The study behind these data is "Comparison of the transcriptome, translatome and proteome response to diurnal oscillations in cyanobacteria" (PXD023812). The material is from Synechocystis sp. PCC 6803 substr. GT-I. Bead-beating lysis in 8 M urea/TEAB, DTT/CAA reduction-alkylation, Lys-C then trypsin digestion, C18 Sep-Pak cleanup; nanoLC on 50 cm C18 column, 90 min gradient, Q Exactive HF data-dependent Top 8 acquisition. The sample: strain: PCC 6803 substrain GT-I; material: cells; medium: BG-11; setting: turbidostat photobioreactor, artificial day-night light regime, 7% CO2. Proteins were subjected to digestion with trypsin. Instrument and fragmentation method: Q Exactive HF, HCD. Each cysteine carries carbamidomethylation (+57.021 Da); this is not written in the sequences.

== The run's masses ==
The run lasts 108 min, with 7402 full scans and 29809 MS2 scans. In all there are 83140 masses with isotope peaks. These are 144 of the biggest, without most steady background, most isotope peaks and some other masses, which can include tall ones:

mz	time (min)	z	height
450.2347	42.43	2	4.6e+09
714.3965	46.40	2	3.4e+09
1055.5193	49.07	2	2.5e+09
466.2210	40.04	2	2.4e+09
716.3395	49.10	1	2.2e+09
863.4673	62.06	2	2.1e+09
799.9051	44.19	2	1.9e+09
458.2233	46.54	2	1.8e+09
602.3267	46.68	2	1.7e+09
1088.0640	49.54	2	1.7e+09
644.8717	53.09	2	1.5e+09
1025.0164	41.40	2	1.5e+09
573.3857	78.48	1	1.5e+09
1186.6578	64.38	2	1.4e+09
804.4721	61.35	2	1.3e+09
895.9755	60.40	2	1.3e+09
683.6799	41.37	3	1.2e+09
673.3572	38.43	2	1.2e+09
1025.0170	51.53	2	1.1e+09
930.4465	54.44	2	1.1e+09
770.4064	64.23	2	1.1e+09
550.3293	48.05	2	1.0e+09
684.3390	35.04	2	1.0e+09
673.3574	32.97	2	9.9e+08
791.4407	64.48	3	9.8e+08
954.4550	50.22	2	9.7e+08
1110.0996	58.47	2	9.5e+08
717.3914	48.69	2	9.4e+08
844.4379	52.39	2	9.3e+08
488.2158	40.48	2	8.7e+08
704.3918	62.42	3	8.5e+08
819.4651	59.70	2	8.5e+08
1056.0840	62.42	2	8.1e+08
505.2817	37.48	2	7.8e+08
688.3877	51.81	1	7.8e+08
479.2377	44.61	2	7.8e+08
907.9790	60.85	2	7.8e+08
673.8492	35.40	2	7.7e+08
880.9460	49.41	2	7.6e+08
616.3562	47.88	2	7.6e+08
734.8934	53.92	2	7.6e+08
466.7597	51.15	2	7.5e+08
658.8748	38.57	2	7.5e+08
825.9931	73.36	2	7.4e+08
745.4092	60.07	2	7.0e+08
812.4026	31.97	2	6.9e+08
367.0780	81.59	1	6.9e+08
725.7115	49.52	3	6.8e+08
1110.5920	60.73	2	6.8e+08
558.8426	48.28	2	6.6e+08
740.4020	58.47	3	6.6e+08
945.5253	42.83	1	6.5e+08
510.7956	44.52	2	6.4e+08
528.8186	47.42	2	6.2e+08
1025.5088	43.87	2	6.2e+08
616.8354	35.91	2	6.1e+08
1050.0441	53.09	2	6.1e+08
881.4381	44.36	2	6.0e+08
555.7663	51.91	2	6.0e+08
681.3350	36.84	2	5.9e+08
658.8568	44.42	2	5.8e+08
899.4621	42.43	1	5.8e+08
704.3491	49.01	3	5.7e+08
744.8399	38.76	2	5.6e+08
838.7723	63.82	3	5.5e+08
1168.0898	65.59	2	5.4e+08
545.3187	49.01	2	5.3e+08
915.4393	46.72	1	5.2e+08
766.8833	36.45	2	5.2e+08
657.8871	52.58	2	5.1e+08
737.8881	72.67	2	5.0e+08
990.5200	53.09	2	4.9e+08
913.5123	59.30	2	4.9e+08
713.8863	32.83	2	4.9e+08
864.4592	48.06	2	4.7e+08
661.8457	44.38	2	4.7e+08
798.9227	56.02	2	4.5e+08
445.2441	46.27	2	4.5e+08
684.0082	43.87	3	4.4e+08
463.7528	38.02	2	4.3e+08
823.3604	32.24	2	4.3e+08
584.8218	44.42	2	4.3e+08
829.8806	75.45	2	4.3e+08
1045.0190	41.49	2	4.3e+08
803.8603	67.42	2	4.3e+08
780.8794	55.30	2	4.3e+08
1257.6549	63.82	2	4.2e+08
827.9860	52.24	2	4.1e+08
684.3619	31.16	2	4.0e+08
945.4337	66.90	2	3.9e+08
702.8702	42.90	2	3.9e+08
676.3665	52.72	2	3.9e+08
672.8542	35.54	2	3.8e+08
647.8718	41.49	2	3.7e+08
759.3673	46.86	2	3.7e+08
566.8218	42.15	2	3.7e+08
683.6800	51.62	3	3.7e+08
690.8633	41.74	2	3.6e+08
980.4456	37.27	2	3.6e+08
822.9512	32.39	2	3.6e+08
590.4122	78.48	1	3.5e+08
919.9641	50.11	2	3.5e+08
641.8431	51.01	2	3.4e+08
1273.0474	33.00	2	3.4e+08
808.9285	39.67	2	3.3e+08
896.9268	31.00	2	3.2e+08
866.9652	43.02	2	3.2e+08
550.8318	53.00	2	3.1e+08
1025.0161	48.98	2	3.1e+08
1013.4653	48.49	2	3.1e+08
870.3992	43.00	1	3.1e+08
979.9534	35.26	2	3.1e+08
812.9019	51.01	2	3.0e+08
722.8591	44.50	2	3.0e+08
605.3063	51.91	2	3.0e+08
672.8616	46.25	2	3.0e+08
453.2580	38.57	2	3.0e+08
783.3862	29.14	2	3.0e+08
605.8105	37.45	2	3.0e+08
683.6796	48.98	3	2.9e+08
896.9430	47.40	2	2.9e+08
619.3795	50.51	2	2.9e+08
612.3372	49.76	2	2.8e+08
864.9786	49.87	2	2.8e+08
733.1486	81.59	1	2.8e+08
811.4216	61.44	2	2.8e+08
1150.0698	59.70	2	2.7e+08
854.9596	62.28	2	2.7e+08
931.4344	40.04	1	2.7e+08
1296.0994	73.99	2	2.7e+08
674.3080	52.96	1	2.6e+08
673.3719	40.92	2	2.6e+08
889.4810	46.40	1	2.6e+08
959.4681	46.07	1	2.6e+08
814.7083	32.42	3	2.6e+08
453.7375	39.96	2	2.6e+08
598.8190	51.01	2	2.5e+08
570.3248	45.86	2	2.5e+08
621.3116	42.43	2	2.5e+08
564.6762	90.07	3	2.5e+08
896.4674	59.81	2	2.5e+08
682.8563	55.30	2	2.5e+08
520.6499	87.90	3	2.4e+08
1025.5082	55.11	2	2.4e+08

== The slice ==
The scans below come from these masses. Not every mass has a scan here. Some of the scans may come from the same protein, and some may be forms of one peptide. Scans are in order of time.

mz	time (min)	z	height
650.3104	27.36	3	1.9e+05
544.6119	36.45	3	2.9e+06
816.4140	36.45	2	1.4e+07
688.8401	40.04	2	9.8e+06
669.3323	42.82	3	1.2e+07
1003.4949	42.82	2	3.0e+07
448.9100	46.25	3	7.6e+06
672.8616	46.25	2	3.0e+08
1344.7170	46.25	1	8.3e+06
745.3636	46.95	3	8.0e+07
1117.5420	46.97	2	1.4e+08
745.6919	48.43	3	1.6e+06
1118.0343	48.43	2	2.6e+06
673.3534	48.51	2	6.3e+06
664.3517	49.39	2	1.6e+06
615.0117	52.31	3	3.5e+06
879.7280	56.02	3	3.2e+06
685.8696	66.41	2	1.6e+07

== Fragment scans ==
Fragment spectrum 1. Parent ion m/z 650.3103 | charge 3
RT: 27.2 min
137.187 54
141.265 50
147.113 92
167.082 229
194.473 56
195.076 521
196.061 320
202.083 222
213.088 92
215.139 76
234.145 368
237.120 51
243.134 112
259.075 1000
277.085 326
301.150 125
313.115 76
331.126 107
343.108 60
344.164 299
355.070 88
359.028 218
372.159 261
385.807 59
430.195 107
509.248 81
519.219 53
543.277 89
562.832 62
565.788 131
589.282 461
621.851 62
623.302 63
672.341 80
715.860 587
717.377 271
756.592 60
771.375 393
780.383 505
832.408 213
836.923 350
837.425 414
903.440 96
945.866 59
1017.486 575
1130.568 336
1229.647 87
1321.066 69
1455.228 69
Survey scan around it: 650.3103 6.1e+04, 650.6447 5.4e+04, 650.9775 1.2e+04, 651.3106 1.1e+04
Fragment annotation: 147.113 (y1), 234.145 (y2), 589.282 (y5), 717.377 (y6), 832.408 (y7), 903.440 (y8), 1017.486 (y9), 509.248 (y9++), 1130.568 (y10), 565.788 (y10++), 1229.647 (y11), 672.341 (y12++), 715.860 (y13++), 780.383 (y14++), 836.923 (y15++), 277.085 (b2), 771.375 (y14-H2O++), 213.088 (b2-CH4SO), 259.075 (b2-H2O), 372.159 (b3-H2O), 202.083 (int SN), 215.139 (int IE-CO), 243.134 (int IE), 301.150 (int SNV), 313.115 (int ESN-H2O), 331.126 (int ESN), 430.195 (int ESNV), 837.425 (y15++ isotope)
Hits: {"EM(ox)IESNVINADKPEESK": "99%"}
Source protein: ATP synthase subunit beta (atpD, P26527)

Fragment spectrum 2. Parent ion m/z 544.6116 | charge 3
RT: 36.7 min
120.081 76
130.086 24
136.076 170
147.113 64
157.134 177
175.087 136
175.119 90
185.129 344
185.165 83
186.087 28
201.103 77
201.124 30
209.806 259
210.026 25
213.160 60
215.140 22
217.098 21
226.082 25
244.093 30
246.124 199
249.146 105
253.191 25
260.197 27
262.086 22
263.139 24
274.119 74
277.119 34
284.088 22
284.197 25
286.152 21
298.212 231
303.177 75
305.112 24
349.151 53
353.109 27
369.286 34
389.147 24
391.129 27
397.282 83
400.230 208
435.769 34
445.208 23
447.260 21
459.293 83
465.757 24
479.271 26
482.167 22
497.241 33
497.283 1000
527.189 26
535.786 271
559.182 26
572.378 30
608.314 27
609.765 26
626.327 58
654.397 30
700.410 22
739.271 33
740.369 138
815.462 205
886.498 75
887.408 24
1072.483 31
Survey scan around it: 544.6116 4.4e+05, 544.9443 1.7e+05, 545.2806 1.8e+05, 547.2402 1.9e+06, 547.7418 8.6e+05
Fragment annotation: 175.119 (y1), 303.177 (y3), 400.230 (y4), 497.283 (y5), 249.146 (y5++), 626.327 (y6), 740.369 (y7), 887.408 (y8), 1072.483 (y10), 185.129 (b2), 298.212 (b3), 397.282 (b4), 286.152 (y3-NH3), 608.314 (y6-H2O), 609.765 (y11-NH3++), 157.134 (a2), 369.286 (a4), 185.165 (int LV-CO), 186.087 (int GQ), 213.160 (int LV), 226.082 (int NE-H2O), 244.093 (int NE), 262.086 (int M(ox)N), 263.139 (int VY), 284.197 (int ALV), 349.151 (int YGQ), 391.129 (int M(ox)NE), 447.260 (int ALVY), 136.076 (Imm-Y)
Hits: {"IALVYGQM(ox)NEPPGAR": "99%"}
Source protein: ATP synthase subunit beta (atpD, P26527)

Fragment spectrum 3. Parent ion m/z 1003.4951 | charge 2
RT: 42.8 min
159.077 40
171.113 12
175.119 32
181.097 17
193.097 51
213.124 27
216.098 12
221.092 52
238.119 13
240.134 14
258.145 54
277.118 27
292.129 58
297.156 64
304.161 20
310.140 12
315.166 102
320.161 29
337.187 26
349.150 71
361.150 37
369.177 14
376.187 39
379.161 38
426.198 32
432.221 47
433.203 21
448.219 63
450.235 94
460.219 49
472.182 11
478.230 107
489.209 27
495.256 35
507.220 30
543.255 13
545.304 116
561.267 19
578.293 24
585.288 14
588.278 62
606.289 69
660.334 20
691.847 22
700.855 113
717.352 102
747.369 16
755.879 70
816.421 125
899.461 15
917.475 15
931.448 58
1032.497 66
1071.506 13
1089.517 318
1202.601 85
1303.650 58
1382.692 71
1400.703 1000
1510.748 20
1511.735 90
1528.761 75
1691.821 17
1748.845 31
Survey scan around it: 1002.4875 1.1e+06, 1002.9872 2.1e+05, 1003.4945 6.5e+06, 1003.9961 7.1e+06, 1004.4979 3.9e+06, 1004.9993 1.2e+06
Fragment annotation: 175.119 (y1), 304.161 (y2), 432.221 (y3), 545.304 (y4), 660.334 (y5), 717.352 (y6), 816.421 (y7), 931.448 (y8), 1032.497 (y9), 1089.517 (y10), 1202.601 (y11), 1303.650 (y12), 1400.703 (y13), 700.855 (y13++), 1528.761 (y14), 1691.821 (y15), 1748.845 (y16), 159.077 (b2), 258.145 (b3), 315.166 (b4), 478.230 (b5), 606.289 (b6), 917.475 (b9), 1071.506 (y10-H2O), 1382.692 (y13-H2O), 691.847 (y13-H2O++), 1510.748 (y14-H2O), 1511.735 (y14-NH3), 755.879 (y14-H2O++), 240.134 (b3-H2O), 297.156 (b4-H2O), 460.219 (b5-H2O), 588.278 (b6-H2O), 899.461 (b9-H2O), 450.235 (a5), 578.293 (a6), 171.113 (int AV), 193.097 (int GY-CO), 221.092 (int GY), 292.129 (int YQ), 320.161 (int VGY), 349.150 (int GYQ), 448.219 (int VGYQ), 585.288 (int PTLGTD)
Hits: {"SAVGYQPTLGTDVGDLQER": "99%"}
Source protein: ATP synthase subunit beta (atpD, P26527)

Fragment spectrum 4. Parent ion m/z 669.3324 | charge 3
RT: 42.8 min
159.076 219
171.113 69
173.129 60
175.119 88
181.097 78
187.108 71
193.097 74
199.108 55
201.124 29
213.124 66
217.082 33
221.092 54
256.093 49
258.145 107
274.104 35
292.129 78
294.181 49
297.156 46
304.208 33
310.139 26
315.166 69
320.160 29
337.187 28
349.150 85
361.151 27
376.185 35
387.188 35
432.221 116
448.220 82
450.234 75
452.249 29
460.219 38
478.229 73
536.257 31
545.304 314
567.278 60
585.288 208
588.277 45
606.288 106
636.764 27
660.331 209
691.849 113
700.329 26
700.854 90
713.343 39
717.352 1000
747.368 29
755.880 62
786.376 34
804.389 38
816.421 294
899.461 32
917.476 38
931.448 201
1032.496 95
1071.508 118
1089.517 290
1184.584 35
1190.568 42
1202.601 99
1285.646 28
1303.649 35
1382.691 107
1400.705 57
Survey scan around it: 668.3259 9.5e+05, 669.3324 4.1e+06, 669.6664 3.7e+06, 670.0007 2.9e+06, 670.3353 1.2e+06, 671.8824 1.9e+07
Same neutral mass as scan 3, at another charge and at about the same time. The peaks in common include scan 3's y7, y8, y9, y10, y11, y12, y13 and y13++.
Fragment annotation: 175.119 (y1), 432.221 (y3), 545.304 (y4), 660.331 (y5), 717.352 (y6), 816.421 (y7), 931.448 (y8), 1032.496 (y9), 1089.517 (y10), 1202.601 (y11), 1303.649 (y12), 1400.705 (y13), 700.854 (y13++), 159.076 (b2), 258.145 (b3), 315.166 (b4), 478.229 (b5), 606.288 (b6), 804.389 (b8), 917.476 (b9), 1190.568 (b12), 700.329 (y6-NH3), 1071.508 (y10-H2O), 536.257 (y10-H2O++), 1184.584 (y11-H2O), 1285.646 (y12-H2O), 1382.691 (y13-H2O), 691.849 (y13-H2O++), 755.880 (y14-H2O++), 297.156 (b4-H2O), 460.219 (b5-H2O), 588.277 (b6-H2O), 786.376 (b8-H2O), 899.461 (b9-H2O), 450.234 (a5), 171.113 (int AV), 181.097 (int PT-H2O), 193.097 (int GY-CO), 199.108 (int PT), 217.082 (int TD), 221.092 (int GY), 256.093 (int GTD-H2O), 274.104 (int GTD), 292.129 (int YQ), 320.160 (int VGY), 349.150 (int GYQ), 387.188 (int LGTD), 448.220 (int VGYQ), 585.288 (int PTLGTD)
Hits: {"SAVGYQPTLGTDVGDLQER": "99%"}
Source protein: ATP synthase subunit beta (atpD, P26527)

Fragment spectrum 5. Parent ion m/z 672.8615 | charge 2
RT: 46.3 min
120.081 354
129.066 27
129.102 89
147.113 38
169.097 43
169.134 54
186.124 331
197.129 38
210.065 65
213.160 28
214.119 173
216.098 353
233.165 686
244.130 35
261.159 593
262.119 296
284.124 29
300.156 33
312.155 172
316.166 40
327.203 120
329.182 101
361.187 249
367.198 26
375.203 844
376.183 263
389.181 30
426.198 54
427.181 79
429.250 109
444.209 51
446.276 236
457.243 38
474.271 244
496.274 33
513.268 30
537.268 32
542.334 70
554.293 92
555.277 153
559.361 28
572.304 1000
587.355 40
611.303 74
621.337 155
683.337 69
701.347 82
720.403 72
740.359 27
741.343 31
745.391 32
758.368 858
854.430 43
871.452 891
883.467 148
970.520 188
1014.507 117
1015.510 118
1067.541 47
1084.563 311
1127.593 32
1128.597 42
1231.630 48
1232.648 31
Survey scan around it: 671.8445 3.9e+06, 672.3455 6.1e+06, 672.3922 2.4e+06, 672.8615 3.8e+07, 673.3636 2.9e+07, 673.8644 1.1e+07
Fragment annotation: 147.113 (y1), 376.183 (y3), 572.304 (y5), 701.347 (y6), 758.368 (y7), 871.452 (y8), 970.520 (y9), 1231.630 (y11), 261.159 (b2), 375.203 (b3), 474.271 (b4), 587.355 (b5), 1084.563 (b10), 129.102 (y1-H2O), 244.130 (y2-NH3), 554.293 (y5-H2O), 555.277 (y5-NH3), 683.337 (y6-H2O), 740.359 (y7-H2O), 741.343 (y7-NH3), 854.430 (y8-NH3), 457.243 (b4-NH3), 1067.541 (b10-NH3), 233.165 (a2), 446.276 (a4), 559.361 (a5), 169.134 (int PV-CO), 186.124 (int NV-CO), 197.129 (int PV), 213.160 (int VL), 214.119 (int NV), 262.119 (int FN), 284.124 (int GEP), 300.156 (int LGE), 312.155 (int PVD), 327.203 (int NVL), 361.187 (int FNV), 426.198 (int PVDN), 120.081 (Imm-F)
Hits: {"IFNVLGEPVDNK": "99%"}
Source protein: ATP synthase subunit beta (atpD, P26527)

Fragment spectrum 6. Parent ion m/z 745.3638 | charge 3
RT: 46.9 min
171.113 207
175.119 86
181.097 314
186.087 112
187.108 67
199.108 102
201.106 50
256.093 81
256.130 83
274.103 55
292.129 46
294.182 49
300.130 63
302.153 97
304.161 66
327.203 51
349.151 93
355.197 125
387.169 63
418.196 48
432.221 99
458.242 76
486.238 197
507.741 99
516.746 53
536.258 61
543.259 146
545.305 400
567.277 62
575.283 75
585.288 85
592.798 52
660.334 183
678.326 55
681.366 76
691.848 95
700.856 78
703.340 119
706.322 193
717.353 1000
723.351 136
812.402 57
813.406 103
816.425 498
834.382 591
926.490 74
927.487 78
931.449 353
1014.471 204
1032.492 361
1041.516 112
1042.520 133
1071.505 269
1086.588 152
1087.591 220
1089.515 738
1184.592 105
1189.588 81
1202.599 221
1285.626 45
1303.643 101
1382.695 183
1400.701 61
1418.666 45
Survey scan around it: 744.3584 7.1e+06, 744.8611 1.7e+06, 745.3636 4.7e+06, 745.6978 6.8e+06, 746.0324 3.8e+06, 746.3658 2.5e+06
Against scan 3, this peptide measures about 228.09 Da heavier. Recurring here: scan 3's y3, y4, y5, y6, y7, y10, y13 and y13++. Moved by the same mass: scan 3's b2 to 387.169 (b4 here), b3 to 486.238 (b5 here), b4 to 543.259 (b6 here), b5 to 706.322 (b7 here), b6 to 834.382 (b8 here).
Fragment annotation: 175.119 (y1), 304.161 (y2), 432.221 (y3), 545.305 (y4), 660.334 (y5), 717.353 (y6), 816.425 (y7), 516.746 (y9++), 1089.515 (y10), 1400.701 (y13), 700.856 (y13++), 387.169 (b4), 486.238 (b5), 543.259 (b6), 706.322 (b7), 834.382 (b8), 1032.492 (b10), 1202.599 (b12), 1303.643 (b13), 1418.666 (b14), 507.741 (y9-H2O++), 1071.505 (y10-H2O), 536.258 (y10-H2O++), 592.798 (y11-H2O++), 1382.695 (y13-H2O), 691.848 (y13-H2O++), 1014.471 (b10-H2O), 1285.626 (b13-H2O), 201.106 (a2), 458.242 (a5), 678.326 (a7), 171.113 (int AV), 181.097 (int PT-H2O), 199.108 (int PT), 256.093 (int GTD-H2O), 256.130 (int PSA), 274.103 (int GTD), 292.129 (int YQ), 349.151 (int GYQ), 355.197 (int PSAV), 575.283 (int PSAVGY), 585.288 (int PTLGTD)
Hits: {"MPSAVGYQPTLGTDVGDLQER": "99%"}
Source protein: ATP synthase subunit beta (atpD, P26527)

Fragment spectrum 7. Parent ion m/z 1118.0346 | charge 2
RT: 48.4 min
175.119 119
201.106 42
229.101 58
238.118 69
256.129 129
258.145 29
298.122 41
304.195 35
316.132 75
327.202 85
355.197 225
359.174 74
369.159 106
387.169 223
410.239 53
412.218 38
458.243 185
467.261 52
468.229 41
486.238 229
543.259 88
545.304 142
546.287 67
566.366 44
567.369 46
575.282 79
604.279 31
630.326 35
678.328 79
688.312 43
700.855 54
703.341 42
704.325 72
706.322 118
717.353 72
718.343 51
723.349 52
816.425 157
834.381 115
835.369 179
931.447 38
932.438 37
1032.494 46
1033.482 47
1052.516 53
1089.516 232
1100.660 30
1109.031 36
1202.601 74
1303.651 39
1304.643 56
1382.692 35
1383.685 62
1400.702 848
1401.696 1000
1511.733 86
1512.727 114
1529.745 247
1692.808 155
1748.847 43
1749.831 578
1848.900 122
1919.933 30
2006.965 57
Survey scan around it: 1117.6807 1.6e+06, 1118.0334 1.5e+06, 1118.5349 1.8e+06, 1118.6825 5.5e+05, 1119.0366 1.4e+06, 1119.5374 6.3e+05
Relative to scan 6, the neutral mass is about 0.99 Da heavier. Recurring here: scan 6's b7, y1, y4, y6, y7, y10, y13 and y13++. Shifted by that mass: scan 6's b8 to 835.369.
Fragment annotation: 175.119 (y1), 545.304 (y4), 717.353 (y6), 816.425 (y7), 931.447 (y8), 1032.494 (y9), 1089.516 (y10), 1202.601 (y11), 1303.651 (y12), 1400.702 (y13), 700.855 (y13++), 1529.745 (y14), 1692.808 (y15), 1749.831 (y16), 1848.900 (y17), 1919.933 (y18), 2006.965 (y19), 1052.516 (y20++), 229.101 (b2), 316.132 (b3), 387.169 (b4), 486.238 (b5), 543.259 (b6), 706.322 (b7), 835.369 (b8), 1382.692 (y13-H2O), 1383.685 (y13-NH3), 1511.733 (y14-H2O), 1512.727 (y14-NH3), 298.122 (b3-H2O), 369.159 (b4-H2O), 468.229 (b5-H2O), 688.312 (b7-H2O), 201.106 (a2), 359.174 (a4), 458.243 (a5), 678.328 (a7), 1109.031 (prec-H2O++), 238.118 (int PSA-H2O), 256.129 (int PSA), 258.145 (int SAV), 355.197 (int PSAV), 412.218 (int PSAVG), 575.282 (int PSAVGY), 1304.643 (y12 isotope), 1401.696 (y13 isotope)
Hits: {"MPSAVGYQ(deam)PTLGTDVGDLQER": "99%"}
Source protein: ATP synthase subunit beta (atpD, P26527)

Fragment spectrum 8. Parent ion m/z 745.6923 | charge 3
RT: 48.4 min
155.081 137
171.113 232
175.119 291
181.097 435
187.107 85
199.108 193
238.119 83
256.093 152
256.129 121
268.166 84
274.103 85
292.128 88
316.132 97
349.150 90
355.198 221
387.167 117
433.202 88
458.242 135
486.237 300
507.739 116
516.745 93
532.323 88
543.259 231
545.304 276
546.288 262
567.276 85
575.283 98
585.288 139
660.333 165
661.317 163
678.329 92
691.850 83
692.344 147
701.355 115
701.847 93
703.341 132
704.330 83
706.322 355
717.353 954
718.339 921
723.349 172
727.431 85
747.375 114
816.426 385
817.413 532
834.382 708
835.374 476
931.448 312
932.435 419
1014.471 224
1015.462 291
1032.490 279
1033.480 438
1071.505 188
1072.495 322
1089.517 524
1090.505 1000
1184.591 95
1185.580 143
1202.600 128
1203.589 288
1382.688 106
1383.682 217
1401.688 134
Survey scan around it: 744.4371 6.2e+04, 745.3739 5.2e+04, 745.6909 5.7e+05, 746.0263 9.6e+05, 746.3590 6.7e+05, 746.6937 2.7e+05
The same neutral mass as scan 7, at another charge and at about the same time. A modification may sit on another residue here, which would move the fragments between the two sites. The peaks in common include scan 7's b3, b4, b5, b6, b7 and y1.
Fragment annotation: 175.119 (y1), 433.202 (y3), 546.288 (y4), 661.317 (y5), 718.339 (y6), 817.413 (y7), 932.435 (y8), 1033.480 (y9), 1090.505 (y10), 1203.589 (y11), 1401.688 (y13), 701.355 (y13++), 316.132 (b3), 387.167 (b4), 486.237 (b5), 543.259 (b6), 706.322 (b7), 834.382 (b8), 931.448 (b9), 1032.490 (b10), 1202.600 (b12), 1072.495 (y10-H2O), 1383.682 (y13-H2O), 692.344 (y13-H2O++), 1014.471 (b10-H2O), 1015.462 (b10-NH3), 1184.591 (b12-H2O), 1185.580 (b12-NH3), 458.242 (a5), 678.329 (a7), 171.113 (int AV), 181.097 (int PT-H2O), 199.108 (int PT), 238.119 (int PSA-H2O), 256.093 (int GTD-H2O), 256.129 (int PSA), 274.103 (int GTD), 292.128 (int YQ), 349.150 (int GYQ), 355.198 (int PSAV), 575.283 (int PSAVGY), 585.288 (int PTLGTD)
Hits: {"MPSAVGYQPTLGTDVGDLQ(deam)ER": "95%"}
Source protein: ATP synthase subunit beta (atpD, P26527)

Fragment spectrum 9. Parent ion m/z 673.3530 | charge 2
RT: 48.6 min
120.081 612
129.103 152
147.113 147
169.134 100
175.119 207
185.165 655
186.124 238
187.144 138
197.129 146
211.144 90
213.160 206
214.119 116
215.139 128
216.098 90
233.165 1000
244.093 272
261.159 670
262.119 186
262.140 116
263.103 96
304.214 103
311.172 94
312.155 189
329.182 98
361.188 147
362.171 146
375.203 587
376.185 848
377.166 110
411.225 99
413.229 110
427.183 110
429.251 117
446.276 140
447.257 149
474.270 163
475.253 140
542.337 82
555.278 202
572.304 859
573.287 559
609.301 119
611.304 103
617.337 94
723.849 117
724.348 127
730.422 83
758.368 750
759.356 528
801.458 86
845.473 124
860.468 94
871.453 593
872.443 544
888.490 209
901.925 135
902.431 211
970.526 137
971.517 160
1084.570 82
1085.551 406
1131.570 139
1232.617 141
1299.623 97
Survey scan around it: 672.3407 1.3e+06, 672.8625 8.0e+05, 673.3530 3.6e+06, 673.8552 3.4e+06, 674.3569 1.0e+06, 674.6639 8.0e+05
Relative to scan 5, the neutral mass is about 0.98 Da heavier. Recurring here: scan 5's b2, b3, b4, b10 and y1. Moved by the same mass: that scan's y3 to 377.166, y5 to 573.287, y7 to 759.356, y8 to 872.443, y9 to 971.517.
Fragment annotation: 147.113 (y1), 262.140 (y2), 377.166 (y3), 573.287 (y5), 759.356 (y7), 872.443 (y8), 971.517 (y9), 1085.551 (y10), 1232.617 (y11), 261.159 (b2), 375.203 (b3), 474.270 (b4), 1084.570 (b10), 129.103 (y1-H2O), 555.278 (y5-H2O), 233.165 (a2), 446.276 (a4), 312.155 (int PVD), 361.188 (int FNV), 427.183 (int PVDN(deam)), 120.081 (Imm-F)
Hits: {"IFNVLGEPVDN(deam)K": "99%"}
Source protein: ATP synthase subunit beta (atpD, P26527)

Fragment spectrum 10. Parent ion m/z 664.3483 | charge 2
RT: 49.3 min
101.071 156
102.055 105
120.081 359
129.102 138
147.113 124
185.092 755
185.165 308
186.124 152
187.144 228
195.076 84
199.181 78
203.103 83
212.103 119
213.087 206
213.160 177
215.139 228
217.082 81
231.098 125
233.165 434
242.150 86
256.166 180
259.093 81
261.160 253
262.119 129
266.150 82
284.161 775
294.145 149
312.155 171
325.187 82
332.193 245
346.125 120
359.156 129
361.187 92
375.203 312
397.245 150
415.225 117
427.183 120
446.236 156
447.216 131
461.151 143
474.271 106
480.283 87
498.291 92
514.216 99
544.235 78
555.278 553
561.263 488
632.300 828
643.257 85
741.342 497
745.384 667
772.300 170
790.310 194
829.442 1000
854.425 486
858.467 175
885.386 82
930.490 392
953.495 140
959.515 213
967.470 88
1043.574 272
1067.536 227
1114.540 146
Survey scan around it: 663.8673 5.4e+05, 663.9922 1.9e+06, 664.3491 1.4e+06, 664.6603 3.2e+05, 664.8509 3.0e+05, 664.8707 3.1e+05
Against scan 5, the neutral mass is about 17.03 Da lighter. Recurring here: scan 5's b2, b3, b4 and y1. Shifted by that mass: that scan's y3 to 359.156, y5 to 555.278, y7 to 741.342, y8 to 854.425, y9 to 953.495.
Fragment annotation: 147.113 (y1), 359.156 (y3), 555.278 (y5), 741.342 (y7), 854.425 (y8), 953.495 (y9), 1067.536 (y10), 261.160 (b2), 375.203 (b3), 474.271 (b4), 129.102 (y1-H2O), 233.165 (a2), 312.155 (int PVD), 361.187 (int FNV), 102.055 (Imm-E), 120.081 (Imm-F)
Hits: {"IFNVLGEPVDN(-nh3)K": "75%"}
Source protein: ATP synthase subunit beta (atpD, P26527), if the peptide is right

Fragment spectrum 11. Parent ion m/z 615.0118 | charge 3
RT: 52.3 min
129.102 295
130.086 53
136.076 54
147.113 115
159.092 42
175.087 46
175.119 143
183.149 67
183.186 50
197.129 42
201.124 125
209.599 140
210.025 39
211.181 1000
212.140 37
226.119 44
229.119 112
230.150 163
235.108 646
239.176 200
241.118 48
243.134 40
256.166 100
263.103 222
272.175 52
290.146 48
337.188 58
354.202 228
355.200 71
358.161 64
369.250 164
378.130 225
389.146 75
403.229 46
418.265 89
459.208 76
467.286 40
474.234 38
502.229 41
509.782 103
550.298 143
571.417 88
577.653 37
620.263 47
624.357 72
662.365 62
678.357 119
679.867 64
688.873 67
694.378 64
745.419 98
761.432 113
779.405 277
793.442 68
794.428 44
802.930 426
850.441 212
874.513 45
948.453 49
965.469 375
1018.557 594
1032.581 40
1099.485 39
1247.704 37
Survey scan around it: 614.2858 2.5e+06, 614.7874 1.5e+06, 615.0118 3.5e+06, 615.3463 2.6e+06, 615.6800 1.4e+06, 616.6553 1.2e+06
Fragment annotation: 147.113 (y1), 418.265 (y4), 694.378 (y6), 793.442 (y7), 1018.557 (y9), 509.782 (y9++), 1247.704 (y11), 624.357 (y11++), 688.873 (y12++), 745.419 (y13++), 802.930 (y14++), 239.176 (b2), 354.202 (b3), 467.286 (b4), 129.102 (y1-H2O), 130.086 (y1-NH3), 201.124 (y4-NH3++), 679.867 (y12-H2O++), 1032.581 (b9-H2O), 211.181 (a2), 212.140 (int TK-H2O), 226.119 (int PQ), 229.119 (int DL), 230.150 (int TK), 243.134 (int LE), 358.161 (int DLE), 459.208 (int DLET)
Hits: {"(+26)-LVDLETKPQVFETGIK": "80%"}
Source protein: ATP synthase subunit beta (atpD, P26527), if the peptide is right

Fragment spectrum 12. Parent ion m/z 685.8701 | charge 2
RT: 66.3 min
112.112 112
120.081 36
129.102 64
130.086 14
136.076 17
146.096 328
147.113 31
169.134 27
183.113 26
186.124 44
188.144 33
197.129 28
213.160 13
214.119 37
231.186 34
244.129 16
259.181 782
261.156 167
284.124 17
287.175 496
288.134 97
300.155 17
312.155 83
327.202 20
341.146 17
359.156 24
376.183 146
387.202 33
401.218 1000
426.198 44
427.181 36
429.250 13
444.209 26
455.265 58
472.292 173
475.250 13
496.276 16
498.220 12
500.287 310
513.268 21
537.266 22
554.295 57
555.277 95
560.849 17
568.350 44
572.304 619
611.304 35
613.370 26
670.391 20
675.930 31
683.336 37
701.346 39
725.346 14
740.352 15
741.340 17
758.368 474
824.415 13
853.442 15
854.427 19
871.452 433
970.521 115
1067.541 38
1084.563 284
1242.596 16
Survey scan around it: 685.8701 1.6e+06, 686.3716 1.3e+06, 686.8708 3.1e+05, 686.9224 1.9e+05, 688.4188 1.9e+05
Against scan 5, the neutral mass is about 26.02 Da heavier. Recurring here: that scan's y1, y3, y5, y6, y7, y8 and y9. Shifted by that mass: scan 5's b2 to 287.175, b3 to 401.218, b4 to 500.287, b5 to 613.370.
Fragment annotation: 147.113 (y1), 261.156 (y2), 376.183 (y3), 475.250 (y4), 572.304 (y5), 701.346 (y6), 758.368 (y7), 871.452 (y8), 970.521 (y9), 1084.563 (y10), 287.175 (b2), 401.218 (b3), 500.287 (b4), 613.370 (b5), 670.391 (b6), 129.102 (y1-H2O), 130.086 (y1-NH3), 244.129 (y2-NH3), 359.156 (y3-NH3), 554.295 (y5-H2O), 555.277 (y5-NH3), 683.336 (y6-H2O), 740.352 (y7-H2O), 741.340 (y7-NH3), 853.442 (y8-H2O), 854.427 (y8-NH3), 1067.541 (y10-NH3), 112.112 (a1), 259.181 (a2), 472.292 (a4), 169.134 (int PV-CO), 186.124 (int NV-CO), 197.129 (int PV), 213.160 (int VL), 214.119 (int NV), 284.124 (int GEP), 300.155 (int LGE), 312.155 (int PVD), 327.202 (int NVL), 426.198 (int PVDN), 120.081 (Imm-F)
Hits: {"(+26)-IFNVLGEPVDNK": "90%"}
Source protein: ATP synthase subunit beta (atpD, P26527)

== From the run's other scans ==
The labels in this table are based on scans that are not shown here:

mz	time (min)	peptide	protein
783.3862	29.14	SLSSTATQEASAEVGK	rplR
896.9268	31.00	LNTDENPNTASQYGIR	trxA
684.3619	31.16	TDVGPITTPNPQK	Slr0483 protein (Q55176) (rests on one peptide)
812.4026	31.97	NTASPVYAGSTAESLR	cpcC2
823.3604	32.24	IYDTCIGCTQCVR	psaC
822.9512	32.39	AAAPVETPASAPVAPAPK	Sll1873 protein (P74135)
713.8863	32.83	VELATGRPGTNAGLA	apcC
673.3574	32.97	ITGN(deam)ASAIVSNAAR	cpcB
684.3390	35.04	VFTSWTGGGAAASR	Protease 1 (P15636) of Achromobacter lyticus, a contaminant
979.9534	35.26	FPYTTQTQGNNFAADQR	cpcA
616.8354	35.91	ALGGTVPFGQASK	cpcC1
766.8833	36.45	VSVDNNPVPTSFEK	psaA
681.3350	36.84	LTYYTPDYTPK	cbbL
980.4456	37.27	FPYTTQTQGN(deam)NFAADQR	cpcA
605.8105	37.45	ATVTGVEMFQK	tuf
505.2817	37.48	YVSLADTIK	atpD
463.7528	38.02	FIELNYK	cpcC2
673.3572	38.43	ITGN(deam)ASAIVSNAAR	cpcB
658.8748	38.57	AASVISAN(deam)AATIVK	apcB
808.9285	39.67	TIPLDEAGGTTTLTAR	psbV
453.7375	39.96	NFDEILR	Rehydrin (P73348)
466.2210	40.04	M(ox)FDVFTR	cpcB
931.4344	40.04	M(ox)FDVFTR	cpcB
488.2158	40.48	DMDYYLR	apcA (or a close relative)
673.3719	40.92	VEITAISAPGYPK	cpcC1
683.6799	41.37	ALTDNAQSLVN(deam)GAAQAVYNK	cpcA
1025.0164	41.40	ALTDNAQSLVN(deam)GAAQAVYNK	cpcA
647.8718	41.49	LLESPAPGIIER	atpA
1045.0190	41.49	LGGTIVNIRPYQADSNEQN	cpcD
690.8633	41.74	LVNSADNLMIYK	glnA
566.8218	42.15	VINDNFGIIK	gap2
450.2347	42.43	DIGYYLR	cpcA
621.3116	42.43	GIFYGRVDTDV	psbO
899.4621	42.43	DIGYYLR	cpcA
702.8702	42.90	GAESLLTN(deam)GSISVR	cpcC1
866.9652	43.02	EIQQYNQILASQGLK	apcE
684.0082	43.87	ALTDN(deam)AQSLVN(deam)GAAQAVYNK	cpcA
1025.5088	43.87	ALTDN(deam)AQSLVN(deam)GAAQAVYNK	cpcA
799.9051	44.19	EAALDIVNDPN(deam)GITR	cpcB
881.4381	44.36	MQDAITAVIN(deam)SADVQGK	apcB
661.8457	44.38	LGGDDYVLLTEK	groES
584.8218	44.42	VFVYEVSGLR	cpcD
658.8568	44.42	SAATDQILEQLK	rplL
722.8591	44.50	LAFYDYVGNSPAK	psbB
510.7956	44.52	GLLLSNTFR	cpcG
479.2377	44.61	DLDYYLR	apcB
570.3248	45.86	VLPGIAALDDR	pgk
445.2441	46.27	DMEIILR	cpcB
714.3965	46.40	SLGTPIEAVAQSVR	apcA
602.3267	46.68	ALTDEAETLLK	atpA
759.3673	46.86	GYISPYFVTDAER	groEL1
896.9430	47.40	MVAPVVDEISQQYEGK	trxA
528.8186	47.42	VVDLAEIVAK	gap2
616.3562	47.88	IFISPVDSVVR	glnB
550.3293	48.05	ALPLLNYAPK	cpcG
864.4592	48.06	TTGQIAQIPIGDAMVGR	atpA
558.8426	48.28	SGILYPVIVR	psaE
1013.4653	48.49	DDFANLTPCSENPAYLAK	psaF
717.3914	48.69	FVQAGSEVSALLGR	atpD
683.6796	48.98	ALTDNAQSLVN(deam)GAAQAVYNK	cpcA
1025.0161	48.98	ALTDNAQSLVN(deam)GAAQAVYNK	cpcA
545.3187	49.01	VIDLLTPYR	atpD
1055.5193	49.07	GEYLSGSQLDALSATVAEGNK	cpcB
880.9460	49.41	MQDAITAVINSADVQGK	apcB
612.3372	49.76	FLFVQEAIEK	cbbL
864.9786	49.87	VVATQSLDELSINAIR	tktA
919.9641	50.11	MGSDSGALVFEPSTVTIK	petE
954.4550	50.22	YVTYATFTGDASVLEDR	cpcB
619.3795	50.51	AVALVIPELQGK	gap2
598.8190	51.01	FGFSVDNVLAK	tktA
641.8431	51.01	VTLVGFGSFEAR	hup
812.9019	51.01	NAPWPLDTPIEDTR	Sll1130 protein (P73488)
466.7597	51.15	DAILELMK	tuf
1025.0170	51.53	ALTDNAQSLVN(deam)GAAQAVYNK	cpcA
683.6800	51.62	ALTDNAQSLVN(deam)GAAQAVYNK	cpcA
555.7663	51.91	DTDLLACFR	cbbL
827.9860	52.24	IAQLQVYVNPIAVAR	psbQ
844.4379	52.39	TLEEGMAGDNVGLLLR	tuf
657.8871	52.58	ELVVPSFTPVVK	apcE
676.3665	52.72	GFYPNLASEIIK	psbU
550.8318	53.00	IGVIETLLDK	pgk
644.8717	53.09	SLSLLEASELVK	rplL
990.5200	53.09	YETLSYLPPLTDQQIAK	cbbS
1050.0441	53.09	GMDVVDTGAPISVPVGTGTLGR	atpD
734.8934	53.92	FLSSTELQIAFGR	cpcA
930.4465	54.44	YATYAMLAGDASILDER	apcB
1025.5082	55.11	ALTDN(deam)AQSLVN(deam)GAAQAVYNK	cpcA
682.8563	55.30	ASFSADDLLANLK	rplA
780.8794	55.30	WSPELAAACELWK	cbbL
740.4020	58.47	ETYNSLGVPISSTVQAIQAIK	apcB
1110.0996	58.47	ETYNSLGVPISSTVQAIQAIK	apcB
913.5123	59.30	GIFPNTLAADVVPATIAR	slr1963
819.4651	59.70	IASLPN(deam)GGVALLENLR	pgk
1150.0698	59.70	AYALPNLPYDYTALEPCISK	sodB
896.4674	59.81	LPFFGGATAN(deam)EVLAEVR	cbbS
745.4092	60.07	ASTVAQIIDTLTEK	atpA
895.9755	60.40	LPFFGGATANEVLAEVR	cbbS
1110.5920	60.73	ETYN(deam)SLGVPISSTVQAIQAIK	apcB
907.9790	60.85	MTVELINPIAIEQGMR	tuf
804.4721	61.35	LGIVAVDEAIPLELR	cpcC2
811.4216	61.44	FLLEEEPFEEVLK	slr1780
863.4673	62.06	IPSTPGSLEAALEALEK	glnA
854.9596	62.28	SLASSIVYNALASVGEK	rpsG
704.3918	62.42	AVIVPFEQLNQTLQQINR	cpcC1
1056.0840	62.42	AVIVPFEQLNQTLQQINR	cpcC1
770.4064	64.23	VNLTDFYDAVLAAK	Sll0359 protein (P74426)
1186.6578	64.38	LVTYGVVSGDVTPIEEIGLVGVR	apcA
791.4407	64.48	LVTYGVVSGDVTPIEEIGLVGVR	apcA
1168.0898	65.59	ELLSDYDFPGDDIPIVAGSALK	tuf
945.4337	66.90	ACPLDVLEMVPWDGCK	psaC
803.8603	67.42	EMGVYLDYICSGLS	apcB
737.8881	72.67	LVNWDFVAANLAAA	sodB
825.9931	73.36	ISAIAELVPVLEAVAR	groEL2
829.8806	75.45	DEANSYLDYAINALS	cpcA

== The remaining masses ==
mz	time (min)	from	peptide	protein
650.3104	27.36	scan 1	EM(ox)IESNVINADKPEESK	atpD
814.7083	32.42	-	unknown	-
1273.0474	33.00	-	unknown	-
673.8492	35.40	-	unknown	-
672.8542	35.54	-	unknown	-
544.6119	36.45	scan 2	IALVYGQM(ox)NEPPGAR	atpD
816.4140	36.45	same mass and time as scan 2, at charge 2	IALVYGQM(ox)NEPPGAR	atpD
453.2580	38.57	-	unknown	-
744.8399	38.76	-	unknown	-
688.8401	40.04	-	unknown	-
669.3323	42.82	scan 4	SAVGYQPTLGTDVGDLQER	atpD
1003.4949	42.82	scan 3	SAVGYQPTLGTDVGDLQER	atpD
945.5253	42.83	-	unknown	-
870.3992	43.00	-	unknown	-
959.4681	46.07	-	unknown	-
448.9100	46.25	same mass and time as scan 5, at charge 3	IFNVLGEPVDNK	atpD
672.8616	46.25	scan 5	IFNVLGEPVDNK	atpD
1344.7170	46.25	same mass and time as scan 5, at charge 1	IFNVLGEPVDNK	atpD
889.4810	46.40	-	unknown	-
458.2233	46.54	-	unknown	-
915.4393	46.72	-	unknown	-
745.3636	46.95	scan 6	MPSAVGYQPTLGTDVGDLQER	atpD
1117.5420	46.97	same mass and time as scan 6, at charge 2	MPSAVGYQPTLGTDVGDLQER	atpD
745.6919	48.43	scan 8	MPSAVGYQPTLGTDVGDLQ(deam)ER	atpD
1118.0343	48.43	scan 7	MPSAVGYQ(deam)PTLGTDVGDLQER	atpD
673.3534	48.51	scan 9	IFNVLGEPVDN(deam)K	atpD
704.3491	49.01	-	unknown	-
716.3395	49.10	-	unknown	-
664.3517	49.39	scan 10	IFNVLGEPVDN(-nh3)K (uncertain)	atpD, if the peptide is right
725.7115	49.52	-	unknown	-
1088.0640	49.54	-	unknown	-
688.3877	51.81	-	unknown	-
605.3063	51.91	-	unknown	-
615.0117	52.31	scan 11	(+26)-LVDLETKPQVFETGIK (uncertain)	atpD, if the peptide is right
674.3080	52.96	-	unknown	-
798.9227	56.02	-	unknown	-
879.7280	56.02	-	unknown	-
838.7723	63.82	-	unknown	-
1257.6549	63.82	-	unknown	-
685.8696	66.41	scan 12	(+26)-IFNVLGEPVDNK	atpD
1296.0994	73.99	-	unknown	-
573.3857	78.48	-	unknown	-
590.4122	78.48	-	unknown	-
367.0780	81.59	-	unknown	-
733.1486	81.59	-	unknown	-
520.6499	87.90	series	likely an ethoxylated polymer, one of a series with steps of C2H4O	-
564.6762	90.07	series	likely an ethoxylated polymer, one of a series with steps of C2H4O	-

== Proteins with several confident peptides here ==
- Scans 1, 2, 3, 4, 5, 6, 7, 8, 9 and 12: 5 peptides of ATP synthase subunit beta (atpD, P26527). These scans cover residues 100-111, 205-236 and 282-302 of its 483 residues. Scans 10 and 11 may belong here too.